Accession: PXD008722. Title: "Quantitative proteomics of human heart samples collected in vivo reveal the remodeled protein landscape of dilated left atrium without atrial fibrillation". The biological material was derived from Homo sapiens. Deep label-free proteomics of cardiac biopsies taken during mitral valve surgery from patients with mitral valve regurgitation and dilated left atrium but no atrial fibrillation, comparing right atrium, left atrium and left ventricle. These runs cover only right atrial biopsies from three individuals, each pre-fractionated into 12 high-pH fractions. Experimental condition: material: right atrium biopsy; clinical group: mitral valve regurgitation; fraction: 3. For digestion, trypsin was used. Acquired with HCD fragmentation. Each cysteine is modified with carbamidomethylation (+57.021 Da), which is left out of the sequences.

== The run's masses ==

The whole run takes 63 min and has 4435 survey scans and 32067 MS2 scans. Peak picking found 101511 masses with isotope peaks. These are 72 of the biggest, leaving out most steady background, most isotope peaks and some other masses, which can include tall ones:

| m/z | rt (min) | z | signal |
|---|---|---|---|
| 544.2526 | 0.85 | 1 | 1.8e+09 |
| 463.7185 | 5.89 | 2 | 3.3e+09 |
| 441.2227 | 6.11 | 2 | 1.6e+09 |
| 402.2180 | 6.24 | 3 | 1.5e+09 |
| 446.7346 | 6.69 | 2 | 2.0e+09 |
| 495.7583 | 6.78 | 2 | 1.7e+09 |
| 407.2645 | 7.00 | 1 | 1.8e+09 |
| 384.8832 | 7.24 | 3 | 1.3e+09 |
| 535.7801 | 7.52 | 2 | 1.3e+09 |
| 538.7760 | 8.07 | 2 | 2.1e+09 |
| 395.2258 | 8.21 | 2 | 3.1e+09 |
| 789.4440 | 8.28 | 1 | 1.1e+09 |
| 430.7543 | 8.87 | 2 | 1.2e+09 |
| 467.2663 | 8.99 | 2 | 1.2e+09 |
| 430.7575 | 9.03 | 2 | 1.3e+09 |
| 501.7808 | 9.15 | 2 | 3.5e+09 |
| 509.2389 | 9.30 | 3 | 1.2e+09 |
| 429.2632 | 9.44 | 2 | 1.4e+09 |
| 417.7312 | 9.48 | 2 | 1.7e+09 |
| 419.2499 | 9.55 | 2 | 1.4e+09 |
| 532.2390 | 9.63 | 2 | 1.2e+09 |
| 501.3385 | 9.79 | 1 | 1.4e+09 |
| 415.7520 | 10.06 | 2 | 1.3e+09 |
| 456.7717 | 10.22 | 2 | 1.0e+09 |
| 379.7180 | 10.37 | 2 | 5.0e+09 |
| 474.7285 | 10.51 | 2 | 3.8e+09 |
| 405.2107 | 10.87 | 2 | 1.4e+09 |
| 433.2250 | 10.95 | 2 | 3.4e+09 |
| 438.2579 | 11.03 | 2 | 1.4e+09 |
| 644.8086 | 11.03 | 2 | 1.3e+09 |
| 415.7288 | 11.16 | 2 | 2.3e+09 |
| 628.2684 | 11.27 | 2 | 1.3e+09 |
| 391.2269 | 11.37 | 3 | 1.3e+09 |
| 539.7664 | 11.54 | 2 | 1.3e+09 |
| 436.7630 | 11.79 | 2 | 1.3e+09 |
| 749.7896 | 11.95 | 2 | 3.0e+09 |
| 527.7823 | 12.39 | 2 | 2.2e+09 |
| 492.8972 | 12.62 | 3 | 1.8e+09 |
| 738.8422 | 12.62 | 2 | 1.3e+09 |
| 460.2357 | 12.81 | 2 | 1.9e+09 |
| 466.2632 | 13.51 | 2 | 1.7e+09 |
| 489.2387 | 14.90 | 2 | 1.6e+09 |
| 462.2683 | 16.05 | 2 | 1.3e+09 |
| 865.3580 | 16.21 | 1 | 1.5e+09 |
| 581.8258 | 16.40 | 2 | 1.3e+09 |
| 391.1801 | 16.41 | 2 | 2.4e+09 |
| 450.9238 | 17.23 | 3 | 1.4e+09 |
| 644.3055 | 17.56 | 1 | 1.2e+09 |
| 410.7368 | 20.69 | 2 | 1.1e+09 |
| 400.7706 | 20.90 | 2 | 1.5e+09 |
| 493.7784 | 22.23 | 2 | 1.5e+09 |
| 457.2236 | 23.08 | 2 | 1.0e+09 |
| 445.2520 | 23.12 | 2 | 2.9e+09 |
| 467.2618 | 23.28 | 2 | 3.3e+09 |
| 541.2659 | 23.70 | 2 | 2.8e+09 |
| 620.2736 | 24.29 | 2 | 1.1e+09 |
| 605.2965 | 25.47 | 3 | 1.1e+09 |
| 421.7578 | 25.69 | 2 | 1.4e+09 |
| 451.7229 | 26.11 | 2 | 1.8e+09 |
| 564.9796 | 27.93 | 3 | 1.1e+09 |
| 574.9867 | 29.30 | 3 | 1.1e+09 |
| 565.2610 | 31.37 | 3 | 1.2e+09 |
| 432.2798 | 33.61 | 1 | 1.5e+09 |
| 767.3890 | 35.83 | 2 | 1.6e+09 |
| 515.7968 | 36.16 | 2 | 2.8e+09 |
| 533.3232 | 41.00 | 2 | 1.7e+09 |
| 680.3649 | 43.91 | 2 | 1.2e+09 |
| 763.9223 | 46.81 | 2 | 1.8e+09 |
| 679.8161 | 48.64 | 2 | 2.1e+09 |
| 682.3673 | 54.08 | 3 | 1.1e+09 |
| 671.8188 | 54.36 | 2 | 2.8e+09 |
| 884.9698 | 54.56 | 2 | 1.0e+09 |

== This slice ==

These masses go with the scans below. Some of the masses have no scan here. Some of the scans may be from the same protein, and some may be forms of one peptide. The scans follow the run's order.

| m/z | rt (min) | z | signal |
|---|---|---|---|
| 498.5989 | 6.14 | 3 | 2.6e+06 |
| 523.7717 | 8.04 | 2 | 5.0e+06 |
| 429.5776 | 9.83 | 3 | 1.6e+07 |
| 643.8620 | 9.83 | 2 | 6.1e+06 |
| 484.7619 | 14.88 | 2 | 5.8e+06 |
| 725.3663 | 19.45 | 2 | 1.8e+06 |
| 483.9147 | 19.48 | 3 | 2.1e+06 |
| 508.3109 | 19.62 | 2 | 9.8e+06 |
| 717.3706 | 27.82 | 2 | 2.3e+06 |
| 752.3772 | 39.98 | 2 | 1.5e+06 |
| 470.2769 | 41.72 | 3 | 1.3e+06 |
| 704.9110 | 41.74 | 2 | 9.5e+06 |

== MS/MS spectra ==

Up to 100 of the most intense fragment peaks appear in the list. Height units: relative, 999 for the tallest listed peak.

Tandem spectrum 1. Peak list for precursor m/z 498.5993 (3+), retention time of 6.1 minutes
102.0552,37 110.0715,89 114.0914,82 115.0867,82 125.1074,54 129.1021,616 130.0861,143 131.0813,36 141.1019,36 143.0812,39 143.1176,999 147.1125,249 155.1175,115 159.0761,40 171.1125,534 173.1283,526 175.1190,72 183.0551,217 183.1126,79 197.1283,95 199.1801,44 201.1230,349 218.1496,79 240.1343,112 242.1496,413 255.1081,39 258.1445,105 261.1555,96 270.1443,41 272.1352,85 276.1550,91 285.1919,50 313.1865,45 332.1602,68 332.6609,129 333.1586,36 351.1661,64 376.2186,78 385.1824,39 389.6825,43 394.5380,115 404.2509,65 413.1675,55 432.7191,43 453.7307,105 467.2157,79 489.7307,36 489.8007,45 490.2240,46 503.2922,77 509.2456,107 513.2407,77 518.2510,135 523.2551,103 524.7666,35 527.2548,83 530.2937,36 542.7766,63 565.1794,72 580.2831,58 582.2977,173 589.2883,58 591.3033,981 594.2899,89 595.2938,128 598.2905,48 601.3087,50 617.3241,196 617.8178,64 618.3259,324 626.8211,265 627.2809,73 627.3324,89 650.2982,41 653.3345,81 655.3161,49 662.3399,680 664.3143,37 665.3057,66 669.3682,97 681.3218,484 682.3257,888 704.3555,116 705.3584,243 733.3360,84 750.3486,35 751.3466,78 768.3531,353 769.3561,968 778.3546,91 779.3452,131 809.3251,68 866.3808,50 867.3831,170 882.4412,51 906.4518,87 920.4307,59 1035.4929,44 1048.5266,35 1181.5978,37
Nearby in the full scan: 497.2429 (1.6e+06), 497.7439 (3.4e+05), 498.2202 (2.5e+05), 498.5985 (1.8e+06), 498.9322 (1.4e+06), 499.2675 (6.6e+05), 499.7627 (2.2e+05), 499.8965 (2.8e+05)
Fragment assignments: 147.11 y1 +K, 276.16 y2 +E, 404.25 y3 +K, 669.37 y5 +HQ, 542.78 y9++, 1181.60 y10 +P, 591.30 y10++, 626.82 y11++ +A, 662.34 y12++ +A, 171.11 b2 +GL, 242.15 b3 +A, 313.19 b4 +A, 129.10 y1-H2O, 130.09 y1-NH3, 258.14 y2-H2O, 582.30 y10-H2O++, 617.82 y11-H2O++, 653.33 y12-H2O++, 601.31 b12-NH3++, 143.12 a2, 285.19 a4, 240.13 internal AAP, 509.25 internal DHQK, 513.24 internal PGSRD, 650.30 internal PGSRDH, 102.06 immonium E, 110.07 immonium H
Suggested sequence: GLAAPGSRDHQKEK - 0.99
From: Transmembrane protein 41B (TMEM41B, Q5BJD5)

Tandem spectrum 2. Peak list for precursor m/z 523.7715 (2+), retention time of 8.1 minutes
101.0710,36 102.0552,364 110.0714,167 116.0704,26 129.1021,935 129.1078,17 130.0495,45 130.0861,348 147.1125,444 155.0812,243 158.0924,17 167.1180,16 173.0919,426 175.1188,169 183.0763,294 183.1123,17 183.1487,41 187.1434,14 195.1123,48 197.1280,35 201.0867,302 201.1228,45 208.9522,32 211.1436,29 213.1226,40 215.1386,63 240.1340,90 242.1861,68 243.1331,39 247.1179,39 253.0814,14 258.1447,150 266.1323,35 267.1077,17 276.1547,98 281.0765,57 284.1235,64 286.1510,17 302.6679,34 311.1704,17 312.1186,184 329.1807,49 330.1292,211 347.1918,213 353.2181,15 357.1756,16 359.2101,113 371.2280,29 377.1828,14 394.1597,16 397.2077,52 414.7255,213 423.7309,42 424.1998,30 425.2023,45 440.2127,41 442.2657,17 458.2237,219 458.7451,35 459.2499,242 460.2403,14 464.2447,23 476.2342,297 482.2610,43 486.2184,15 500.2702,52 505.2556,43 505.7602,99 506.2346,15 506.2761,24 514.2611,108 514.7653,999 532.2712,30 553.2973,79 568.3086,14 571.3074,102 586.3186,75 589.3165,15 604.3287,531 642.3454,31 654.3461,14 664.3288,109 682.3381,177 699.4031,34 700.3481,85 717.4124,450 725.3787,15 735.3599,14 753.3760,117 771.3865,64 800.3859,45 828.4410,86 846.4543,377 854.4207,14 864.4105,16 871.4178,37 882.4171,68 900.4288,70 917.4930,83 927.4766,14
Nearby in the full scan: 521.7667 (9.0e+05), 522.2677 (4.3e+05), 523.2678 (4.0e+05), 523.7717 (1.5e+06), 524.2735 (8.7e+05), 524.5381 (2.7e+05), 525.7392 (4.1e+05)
Fragment assignments: 147.11 y1 +K, 276.15 y2 +E, 347.19 y3 +A, 476.23 y4 +E, 604.33 y5 +K, 302.67 y5++, 717.41 y6 +L, 359.21 y6++, 846.45 y7 +E, 423.73 y7++, 917.49 y8 +A, 459.25 y8++, 201.09 b2 +EA, 330.13 b3 +E, 571.31 b5 +LK, 700.35 b6 +E, 771.39 b7 +A, 900.43 b8 +E, 129.10 y1-H2O, 130.09 y1-NH3, 258.14 y2-H2O, 329.18 y3-H2O, 458.22 y4-H2O, 586.32 y5-H2O, 699.40 y6-H2O, 828.44 y7-H2O, 414.73 y7-H2O++, 183.08 b2-H2O, 312.12 b3-H2O, 425.20 b4-H2O, 553.30 b5-H2O, 682.34 b6-H2O, 753.38 b7-H2O, 882.42 b8-H2O, 102.06 a1, 173.09 a2, 514.77 parent-H2O++, 215.14 internal EL-CO, 242.19 internal LK, 243.13 internal EL, 353.22 internal ELK-H2O, 371.23 internal ELK, 442.27 internal AELK, 500.27 internal ELKE
Suggested sequence: EAELKEAEK - 0.99
From: Septin-11 (SEPTIN11, Q9NVA2) (or a close relative)

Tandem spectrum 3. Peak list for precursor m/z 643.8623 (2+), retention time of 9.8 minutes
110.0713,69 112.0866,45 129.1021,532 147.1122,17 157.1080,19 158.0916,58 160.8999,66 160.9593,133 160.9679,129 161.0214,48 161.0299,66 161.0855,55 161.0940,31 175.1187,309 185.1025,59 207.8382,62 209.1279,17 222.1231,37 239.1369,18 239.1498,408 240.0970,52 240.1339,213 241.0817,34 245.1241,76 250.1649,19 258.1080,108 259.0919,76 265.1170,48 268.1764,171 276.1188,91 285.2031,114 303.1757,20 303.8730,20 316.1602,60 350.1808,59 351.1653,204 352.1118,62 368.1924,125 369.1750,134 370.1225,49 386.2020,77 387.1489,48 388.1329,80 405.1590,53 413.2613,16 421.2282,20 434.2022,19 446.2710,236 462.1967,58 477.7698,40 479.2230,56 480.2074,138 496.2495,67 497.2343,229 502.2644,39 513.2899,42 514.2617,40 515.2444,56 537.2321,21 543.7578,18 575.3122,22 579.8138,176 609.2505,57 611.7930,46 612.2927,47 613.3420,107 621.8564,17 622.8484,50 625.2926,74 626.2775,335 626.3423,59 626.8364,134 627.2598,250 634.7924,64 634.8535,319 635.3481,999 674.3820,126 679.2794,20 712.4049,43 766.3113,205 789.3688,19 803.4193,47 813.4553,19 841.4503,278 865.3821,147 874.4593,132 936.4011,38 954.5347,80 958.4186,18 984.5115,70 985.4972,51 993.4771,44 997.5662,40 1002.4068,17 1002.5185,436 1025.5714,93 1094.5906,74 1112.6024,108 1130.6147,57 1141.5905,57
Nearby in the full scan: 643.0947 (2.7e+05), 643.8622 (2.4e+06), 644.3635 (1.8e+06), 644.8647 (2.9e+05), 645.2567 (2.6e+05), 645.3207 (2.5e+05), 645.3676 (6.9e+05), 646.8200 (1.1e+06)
Fragment assignments: 175.12 y1 +R, 446.27 y4 +LAS, 575.31 y5 +E, 674.38 y6 +V, 803.42 y7 +E, 874.46 y8 +A, 1002.52 y9 +Q, 579.81 y10++ +R, 285.20 b2 +KR, 413.26 b3 +Q, 613.34 b5 +AE, 712.40 b6 +V, 841.45 b7 +E, 421.23 b7++, 954.53 b8 +L, 477.77 b8++, 1025.57 b9 +A, 513.29 b9++, 1112.60 b10 +S, 157.11 y1-H2O, 158.09 y1-NH3, 245.12 y2-NH3, 316.16 y3-NH3, 984.51 y9-H2O, 985.50 y9-NH3, 1141.59 y10-NH3, 268.18 b2-NH3, 1094.59 b10-H2O, 813.46 a7, 634.85 parent-H2O++, 635.35 parent-NH3++, 112.09 immonium R-NH3
Suggested sequence: KRQAEVELASR - 0.99
From: Plectin (PLEC, Q15149)

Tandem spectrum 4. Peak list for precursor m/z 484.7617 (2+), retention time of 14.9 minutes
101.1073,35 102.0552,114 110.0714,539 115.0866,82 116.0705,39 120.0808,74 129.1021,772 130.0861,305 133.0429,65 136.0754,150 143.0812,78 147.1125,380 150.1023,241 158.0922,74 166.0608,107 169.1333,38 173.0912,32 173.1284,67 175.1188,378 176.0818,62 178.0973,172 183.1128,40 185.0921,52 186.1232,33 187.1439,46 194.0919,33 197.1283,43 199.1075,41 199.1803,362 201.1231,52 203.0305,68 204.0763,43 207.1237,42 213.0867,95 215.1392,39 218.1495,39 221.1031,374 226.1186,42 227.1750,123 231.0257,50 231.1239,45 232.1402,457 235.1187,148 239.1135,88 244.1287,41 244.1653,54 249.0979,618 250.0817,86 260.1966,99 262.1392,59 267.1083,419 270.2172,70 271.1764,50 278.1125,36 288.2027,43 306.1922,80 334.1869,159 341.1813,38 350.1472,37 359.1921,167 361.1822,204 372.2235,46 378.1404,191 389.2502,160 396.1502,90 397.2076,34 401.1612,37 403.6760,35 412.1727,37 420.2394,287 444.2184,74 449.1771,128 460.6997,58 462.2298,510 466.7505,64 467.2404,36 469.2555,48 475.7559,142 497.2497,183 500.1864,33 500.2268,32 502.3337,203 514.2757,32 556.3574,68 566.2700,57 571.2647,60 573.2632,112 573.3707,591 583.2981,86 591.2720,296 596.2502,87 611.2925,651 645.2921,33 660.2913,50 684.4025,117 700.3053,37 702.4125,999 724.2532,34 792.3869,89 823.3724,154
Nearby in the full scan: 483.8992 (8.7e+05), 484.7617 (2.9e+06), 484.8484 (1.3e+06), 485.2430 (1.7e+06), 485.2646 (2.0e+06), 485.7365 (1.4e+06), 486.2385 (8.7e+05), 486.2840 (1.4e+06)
Fragment assignments: 175.12 y1 +R, 288.20 y2 +I, 389.25 y3 +T, 502.33 y4 +L, 573.37 y5 +A, 702.41 y6 +E, 420.24 y7++ +H, 267.11 b2 +EH, 396.15 b3 +E, 158.09 y1-NH3, 271.18 y2-NH3, 372.22 y3-NH3, 684.40 y6-H2O, 249.10 b2-H2O, 378.14 b3-H2O, 449.18 b4-H2O, 102.06 a1, 239.11 a2, 475.76 parent-H2O++, 110.07 immonium H
Suggested sequence: EHEALTIR - 0.99
From: Sodium channel protein type 5 subunit alpha (SCN5A, Q14524)

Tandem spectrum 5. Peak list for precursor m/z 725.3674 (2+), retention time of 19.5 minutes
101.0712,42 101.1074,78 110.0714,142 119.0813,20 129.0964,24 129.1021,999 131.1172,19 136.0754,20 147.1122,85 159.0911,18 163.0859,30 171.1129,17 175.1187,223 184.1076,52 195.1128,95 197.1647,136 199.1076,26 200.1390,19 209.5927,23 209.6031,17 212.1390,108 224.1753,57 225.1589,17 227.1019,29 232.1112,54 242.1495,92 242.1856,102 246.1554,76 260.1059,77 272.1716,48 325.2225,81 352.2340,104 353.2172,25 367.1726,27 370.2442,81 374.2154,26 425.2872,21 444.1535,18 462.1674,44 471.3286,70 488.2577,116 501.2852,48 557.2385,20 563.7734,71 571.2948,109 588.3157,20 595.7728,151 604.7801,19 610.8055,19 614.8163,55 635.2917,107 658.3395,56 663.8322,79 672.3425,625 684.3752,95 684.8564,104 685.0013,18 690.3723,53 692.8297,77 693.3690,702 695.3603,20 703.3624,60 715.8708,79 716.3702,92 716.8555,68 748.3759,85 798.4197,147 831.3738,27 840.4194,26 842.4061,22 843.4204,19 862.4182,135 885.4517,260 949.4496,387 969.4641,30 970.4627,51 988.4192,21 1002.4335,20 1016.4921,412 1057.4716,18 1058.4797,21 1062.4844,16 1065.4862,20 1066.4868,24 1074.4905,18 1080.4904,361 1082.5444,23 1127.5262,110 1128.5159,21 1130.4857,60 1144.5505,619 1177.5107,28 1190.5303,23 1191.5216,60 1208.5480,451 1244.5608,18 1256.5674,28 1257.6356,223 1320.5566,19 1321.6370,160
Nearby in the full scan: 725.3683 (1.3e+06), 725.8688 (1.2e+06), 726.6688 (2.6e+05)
Fragment assignments: 175.12 y1 +R, 246.16 y2 +A, 374.22 y3 +Q, 488.26 y4 +N, 635.29 y5 +M(+15.99), 748.38 y6 +L, 862.42 y7 +N, 949.45 y8 +S, 1080.49 y9 +M, 1208.55 y10 +Q, 604.78 y10++, 1321.64 y11 +I, 242.19 b2 +KI, 370.24 b3 +Q, 501.29 b4 +M, 588.32 b5 +S, 684.38 y6-CH4SO, 885.45 y8-CH4SO, 1016.49 y9-CH4SO, 1062.48 y9-H2O, 1144.55 y10-CH4SO, 1190.53 y10-H2O, 1191.52 y10-NH3, 595.77 y10-H2O++, 1257.64 y11-CH4SO, 224.18 b2-H2O, 225.16 b2-NH3, 352.23 b3-H2O, 353.22 b3-NH3, 571.29 b5-NH3, 798.42 b7-NH3, 101.11 a1, 693.37 parent-CH4SO++, 716.86 parent-NH3++, 101.07 immonium Q
Suggested sequence: KIQMSNLM(+15.99)NQAR - 0.99
From: V-type proton ATPase subunit E 1 (ATP6V1E1, P36543)

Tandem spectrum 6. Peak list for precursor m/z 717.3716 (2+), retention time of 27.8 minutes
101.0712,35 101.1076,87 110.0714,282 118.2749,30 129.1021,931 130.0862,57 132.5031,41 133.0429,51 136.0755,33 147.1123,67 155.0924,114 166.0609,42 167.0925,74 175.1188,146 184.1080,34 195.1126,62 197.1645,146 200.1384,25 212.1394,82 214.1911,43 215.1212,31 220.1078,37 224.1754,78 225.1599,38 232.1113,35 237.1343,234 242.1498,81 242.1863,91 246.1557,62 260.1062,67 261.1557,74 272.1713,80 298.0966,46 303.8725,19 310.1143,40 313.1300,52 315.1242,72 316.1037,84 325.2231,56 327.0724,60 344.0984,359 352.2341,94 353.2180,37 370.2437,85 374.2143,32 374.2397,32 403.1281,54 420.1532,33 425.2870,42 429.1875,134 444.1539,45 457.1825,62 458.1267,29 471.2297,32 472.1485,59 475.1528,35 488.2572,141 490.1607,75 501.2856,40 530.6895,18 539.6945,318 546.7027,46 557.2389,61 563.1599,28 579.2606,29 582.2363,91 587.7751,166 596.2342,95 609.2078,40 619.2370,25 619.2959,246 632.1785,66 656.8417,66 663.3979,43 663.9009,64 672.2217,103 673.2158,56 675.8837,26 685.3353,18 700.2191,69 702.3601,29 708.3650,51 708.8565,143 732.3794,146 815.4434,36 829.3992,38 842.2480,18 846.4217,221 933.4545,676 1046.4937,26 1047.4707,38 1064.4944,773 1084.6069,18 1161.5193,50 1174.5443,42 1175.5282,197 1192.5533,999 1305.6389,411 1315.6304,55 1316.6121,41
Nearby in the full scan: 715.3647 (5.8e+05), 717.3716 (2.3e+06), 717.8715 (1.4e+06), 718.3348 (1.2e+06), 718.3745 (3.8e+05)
Compared with scan 5, this peptide measures about 15.99 Da lighter. Recurring here: that scan's b2, b3, b4, y1, y2, y3 and y4. Moved by the same mass: scan 5's y5 to 619.30, y6 to 732.38, y7 to 846.42, y8 to 933.45, y9 to 1064.49.
Fragment assignments: 175.12 y1 +R, 246.16 y2 +A, 374.21 y3 +Q, 488.26 y4 +N, 619.30 y5 +M, 732.38 y6 +L, 846.42 y7 +N, 933.45 y8 +S, 1064.49 y9 +M, 1192.55 y10 +Q, 1305.64 y11 +I, 242.19 b2 +KI, 370.24 b3 +Q, 501.29 b4 +M, 702.36 b6 +SN, 815.44 b7 +L, 471.23 y4-NH3, 829.40 y7-NH3, 1046.49 y9-H2O, 1047.47 y9-NH3, 1174.54 y10-H2O, 1175.53 y10-NH3, 587.78 y10-H2O++, 224.18 b2-H2O, 225.16 b2-NH3, 352.23 b3-H2O, 353.22 b3-NH3, 685.34 b6-NH3, 101.11 a1, 214.19 a2, 708.37 parent-H2O++, 708.86 parent-NH3++, 232.11 internal QM-CO, 242.15 internal IQ, 260.11 internal QM, 101.07 immonium Q
Suggested sequence: KIQMSNLMNQAR - 0.99
From: V-type proton ATPase subunit E 1 (ATP6V1E1, P36543)

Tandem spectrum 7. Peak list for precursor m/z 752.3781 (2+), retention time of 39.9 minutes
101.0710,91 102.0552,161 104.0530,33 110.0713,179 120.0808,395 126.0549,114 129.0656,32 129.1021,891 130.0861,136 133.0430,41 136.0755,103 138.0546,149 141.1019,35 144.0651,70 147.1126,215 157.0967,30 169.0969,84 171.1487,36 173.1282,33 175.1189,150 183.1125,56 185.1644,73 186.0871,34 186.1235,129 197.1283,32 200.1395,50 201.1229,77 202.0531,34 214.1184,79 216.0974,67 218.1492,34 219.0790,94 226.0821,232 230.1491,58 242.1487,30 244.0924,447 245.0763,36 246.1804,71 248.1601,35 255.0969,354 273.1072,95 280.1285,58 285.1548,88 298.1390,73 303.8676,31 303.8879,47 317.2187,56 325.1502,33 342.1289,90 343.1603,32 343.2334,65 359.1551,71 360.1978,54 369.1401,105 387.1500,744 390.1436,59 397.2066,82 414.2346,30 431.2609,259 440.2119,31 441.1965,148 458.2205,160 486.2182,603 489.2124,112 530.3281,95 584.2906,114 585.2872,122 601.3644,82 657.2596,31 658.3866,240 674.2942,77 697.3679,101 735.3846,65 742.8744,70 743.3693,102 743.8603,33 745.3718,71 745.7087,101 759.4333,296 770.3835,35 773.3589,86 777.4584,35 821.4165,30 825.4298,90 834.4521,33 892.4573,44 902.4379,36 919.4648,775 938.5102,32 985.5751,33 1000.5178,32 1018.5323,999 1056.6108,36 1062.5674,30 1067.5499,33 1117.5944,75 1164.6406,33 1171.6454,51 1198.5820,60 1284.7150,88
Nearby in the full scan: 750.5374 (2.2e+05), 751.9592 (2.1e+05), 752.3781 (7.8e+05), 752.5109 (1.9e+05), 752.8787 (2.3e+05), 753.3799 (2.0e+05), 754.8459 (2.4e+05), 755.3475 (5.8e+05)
Fragment assignments: 147.11 y1 +K, 246.18 y2 +V, 317.22 y3 +A, 431.26 y4 +N, 530.33 y5 +V, 601.36 y6 +A, 658.39 y7 +G, 759.43 y8 +T, 919.46 y9 +C, 1018.53 y10 +V, 1117.59 y11 +V, 144.07 b1 +(+42.01)-T, 273.11 b2 +E, 387.15 b3 +N, 486.22 b4 +V, 585.29 b5 +V, 129.10 y1-H2O, 130.09 y1-NH3, 414.23 y4-NH3, 902.44 y9-NH3, 1000.52 y10-H2O, 255.10 b2-H2O, 369.14 b3-H2O, 359.16 a3, 458.22 a4, 743.37 parent-H2O++, 743.86 parent-NH3++, 101.07 internal GA-CO, 129.07 internal GA, 186.09 internal NA, 186.12 internal NV-CO, 214.12 internal NV, 216.10 internal EN-CO, 226.08 internal EN-H2O, 244.09 internal EN, 285.15 internal AVN, 325.15 internal ENV-H2O, 343.16 internal ENV, 390.14 internal CTGA, 102.06 immonium E, 133.04 immonium C(cam)
Suggested sequence: (+42.01)-TENVVCTGAVNAVK - 0.99
From: Leucine-rich repeat-containing protein 39 (LRRC39, Q96DD0)

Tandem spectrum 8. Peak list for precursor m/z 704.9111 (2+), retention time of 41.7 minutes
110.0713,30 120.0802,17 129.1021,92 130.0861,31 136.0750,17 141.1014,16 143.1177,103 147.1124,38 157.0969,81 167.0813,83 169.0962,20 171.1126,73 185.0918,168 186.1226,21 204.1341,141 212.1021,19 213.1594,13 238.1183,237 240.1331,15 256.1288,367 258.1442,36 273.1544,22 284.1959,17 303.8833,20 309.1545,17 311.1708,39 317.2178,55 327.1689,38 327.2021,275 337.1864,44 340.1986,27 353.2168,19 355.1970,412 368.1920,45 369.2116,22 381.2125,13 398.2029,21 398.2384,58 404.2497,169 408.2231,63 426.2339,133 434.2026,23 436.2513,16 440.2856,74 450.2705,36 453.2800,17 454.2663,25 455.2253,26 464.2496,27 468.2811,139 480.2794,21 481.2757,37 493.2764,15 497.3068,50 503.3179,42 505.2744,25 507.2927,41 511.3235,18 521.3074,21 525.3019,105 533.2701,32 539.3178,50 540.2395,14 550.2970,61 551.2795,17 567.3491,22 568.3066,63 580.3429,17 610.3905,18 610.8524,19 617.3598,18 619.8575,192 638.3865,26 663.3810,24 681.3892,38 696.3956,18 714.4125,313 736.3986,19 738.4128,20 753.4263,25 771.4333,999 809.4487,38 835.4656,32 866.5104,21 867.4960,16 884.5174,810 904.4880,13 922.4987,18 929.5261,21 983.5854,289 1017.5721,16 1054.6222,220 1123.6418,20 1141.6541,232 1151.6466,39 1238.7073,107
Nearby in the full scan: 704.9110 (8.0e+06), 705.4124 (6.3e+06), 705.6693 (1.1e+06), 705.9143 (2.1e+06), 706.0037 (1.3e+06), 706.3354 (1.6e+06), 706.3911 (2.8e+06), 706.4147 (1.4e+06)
Fragment assignments: 147.11 y1 +K, 204.13 y2 +G, 317.22 y3 +I, 404.25 y4 +S, 503.32 y5 +V, 617.36 y6 +N, 714.41 y7 +P, 771.43 y8 +G, 884.52 y9 +L, 983.59 y10 +V, 1054.62 y11 +A, 1141.65 y12 +S, 1238.71 y13 +P, 619.86 y13++, 171.11 b2 +VA, 355.20 b4 +PS, 426.23 b5 +A, 525.30 b6 +V, 638.39 b7 +L, 129.10 y1-H2O, 130.09 y1-NH3, 186.12 y2-H2O, 753.43 y8-H2O, 866.51 y9-H2O, 867.50 y9-NH3, 1123.64 y12-H2O, 610.85 y13-H2O++, 337.19 b4-H2O, 408.22 b5-H2O, 507.29 b6-H2O, 143.12 a2, 327.20 a4, 398.24 a5, 497.31 a6, 610.39 a7, 696.40 parent-NH3++, 141.10 internal AP-CO, 157.10 internal PS-CO, 167.08 internal PS-H2O, 169.10 internal AP, 185.09 internal PS, 212.10 internal PN, 213.16 internal VL, 238.12 internal APS-H2O, 240.13 internal SAV-H2O, 256.13 internal APS, 258.14 internal SAV, 284.20 internal AVL, 311.17 internal PNV, 368.19 internal GPNV, 398.20 internal PNVS, 468.28 internal PSAVL, 568.31 internal PNVSIG
Suggested sequence: VAPSAVLGPNVSIGK - 0.99
From: Mannose-1-phosphate guanylyltransferase regulatory subunit alpha (GMPPA, Q96IJ6)

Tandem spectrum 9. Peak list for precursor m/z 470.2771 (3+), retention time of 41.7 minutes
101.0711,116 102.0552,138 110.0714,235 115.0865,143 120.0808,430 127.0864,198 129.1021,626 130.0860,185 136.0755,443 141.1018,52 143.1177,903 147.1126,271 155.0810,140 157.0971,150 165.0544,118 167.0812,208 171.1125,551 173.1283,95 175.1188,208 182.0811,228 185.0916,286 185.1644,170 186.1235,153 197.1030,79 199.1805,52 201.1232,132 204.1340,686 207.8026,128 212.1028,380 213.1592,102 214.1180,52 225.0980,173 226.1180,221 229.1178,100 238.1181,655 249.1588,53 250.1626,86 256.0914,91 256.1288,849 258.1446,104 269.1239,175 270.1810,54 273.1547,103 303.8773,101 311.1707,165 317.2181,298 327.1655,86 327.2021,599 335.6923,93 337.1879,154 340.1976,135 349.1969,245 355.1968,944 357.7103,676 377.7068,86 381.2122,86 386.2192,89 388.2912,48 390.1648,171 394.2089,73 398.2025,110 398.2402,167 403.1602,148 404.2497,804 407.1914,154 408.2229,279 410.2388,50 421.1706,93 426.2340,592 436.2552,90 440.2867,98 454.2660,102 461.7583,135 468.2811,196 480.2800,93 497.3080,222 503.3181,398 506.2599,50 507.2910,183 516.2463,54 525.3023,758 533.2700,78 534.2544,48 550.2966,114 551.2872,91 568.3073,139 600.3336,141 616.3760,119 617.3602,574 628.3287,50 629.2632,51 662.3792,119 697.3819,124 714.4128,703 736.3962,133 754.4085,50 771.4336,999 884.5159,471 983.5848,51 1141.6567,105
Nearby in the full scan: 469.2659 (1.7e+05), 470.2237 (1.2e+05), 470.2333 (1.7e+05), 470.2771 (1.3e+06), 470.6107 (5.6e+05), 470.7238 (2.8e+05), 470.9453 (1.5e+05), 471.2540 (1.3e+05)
The same neutral mass as scan 8, at another charge and at about the same time. Recurring here: scan 8's y4, y5, y6, y7, y8, y9, y10 and y12.
Fragment assignments: 147.11 y1 +K, 204.13 y2 +G, 317.22 y3 +I, 404.25 y4 +S, 503.32 y5 +V, 617.36 y6 +N, 714.41 y7 +P, 357.71 y7++, 771.43 y8 +G, 386.22 y8++, 884.52 y9 +L, 983.58 y10 +V, 1141.66 y12 +SA, 171.11 b2 +VA, 355.20 b4 +PS, 426.23 b5 +A, 525.30 b6 +V, 129.10 y1-H2O, 130.09 y1-NH3, 186.12 y2-H2O, 600.33 y6-NH3, 697.38 y7-NH3, 349.20 y7-NH3++, 754.41 y8-NH3, 377.71 y8-NH3++, 337.19 b4-H2O, 408.22 b5-H2O, 507.29 b6-H2O, 143.12 a2, 327.20 a4, 398.24 a5, 497.31 a6, 127.09 internal GP-CO, 155.08 internal GP, 157.10 internal PS-CO, 167.08 internal PS-H2O, 173.13 internal SI-CO, 185.09 internal PS, 185.16 internal VL-CO, 201.12 internal SI, 212.10 internal PN, 213.16 internal VL, 214.12 internal NV, 238.12 internal APS-H2O, 256.13 internal APS, 258.14 internal SAV, 269.12 internal GPN, 270.18 internal VLG, 311.17 internal PNV, 327.17 internal APSA, 398.20 internal PNVS, 468.28 internal PSAVL, 568.31 internal PNVSIG
Suggested sequence: VAPSAVLGPNVSIGK - 0.99
From: Mannose-1-phosphate guanylyltransferase regulatory subunit alpha (GMPPA, Q96IJ6)

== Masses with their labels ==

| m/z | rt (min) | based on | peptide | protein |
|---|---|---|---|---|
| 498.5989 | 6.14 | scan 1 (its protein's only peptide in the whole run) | GLAAPGSRDHQKEK | TMEM41B (rests on one peptide) |
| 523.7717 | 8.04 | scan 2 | EAELKEAEK | SEPTIN11 (or a close relative) |
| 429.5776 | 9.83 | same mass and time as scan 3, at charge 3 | KRQAEVELASR | PLEC |
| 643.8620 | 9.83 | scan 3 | KRQAEVELASR | PLEC |
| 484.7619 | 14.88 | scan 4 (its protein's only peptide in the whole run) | EHEALTIR | SCN5A (rests on one peptide) |
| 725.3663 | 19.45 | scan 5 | KIQMSNLM(+15.99)NQAR | ATP6V1E1 |
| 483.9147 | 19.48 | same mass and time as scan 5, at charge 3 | KIQMSNLM(+15.99)NQAR | ATP6V1E1 |
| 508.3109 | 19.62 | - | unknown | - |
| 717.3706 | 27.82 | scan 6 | KIQMSNLMNQAR | ATP6V1E1 |
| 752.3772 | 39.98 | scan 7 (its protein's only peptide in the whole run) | (+42.01)-TENVVCTGAVNAVK | LRRC39 (rests on one peptide) |
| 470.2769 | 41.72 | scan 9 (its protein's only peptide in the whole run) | VAPSAVLGPNVSIGK | GMPPA (rests on one peptide) |
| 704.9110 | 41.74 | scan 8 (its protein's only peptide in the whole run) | VAPSAVLGPNVSIGK | GMPPA (rests on one peptide) |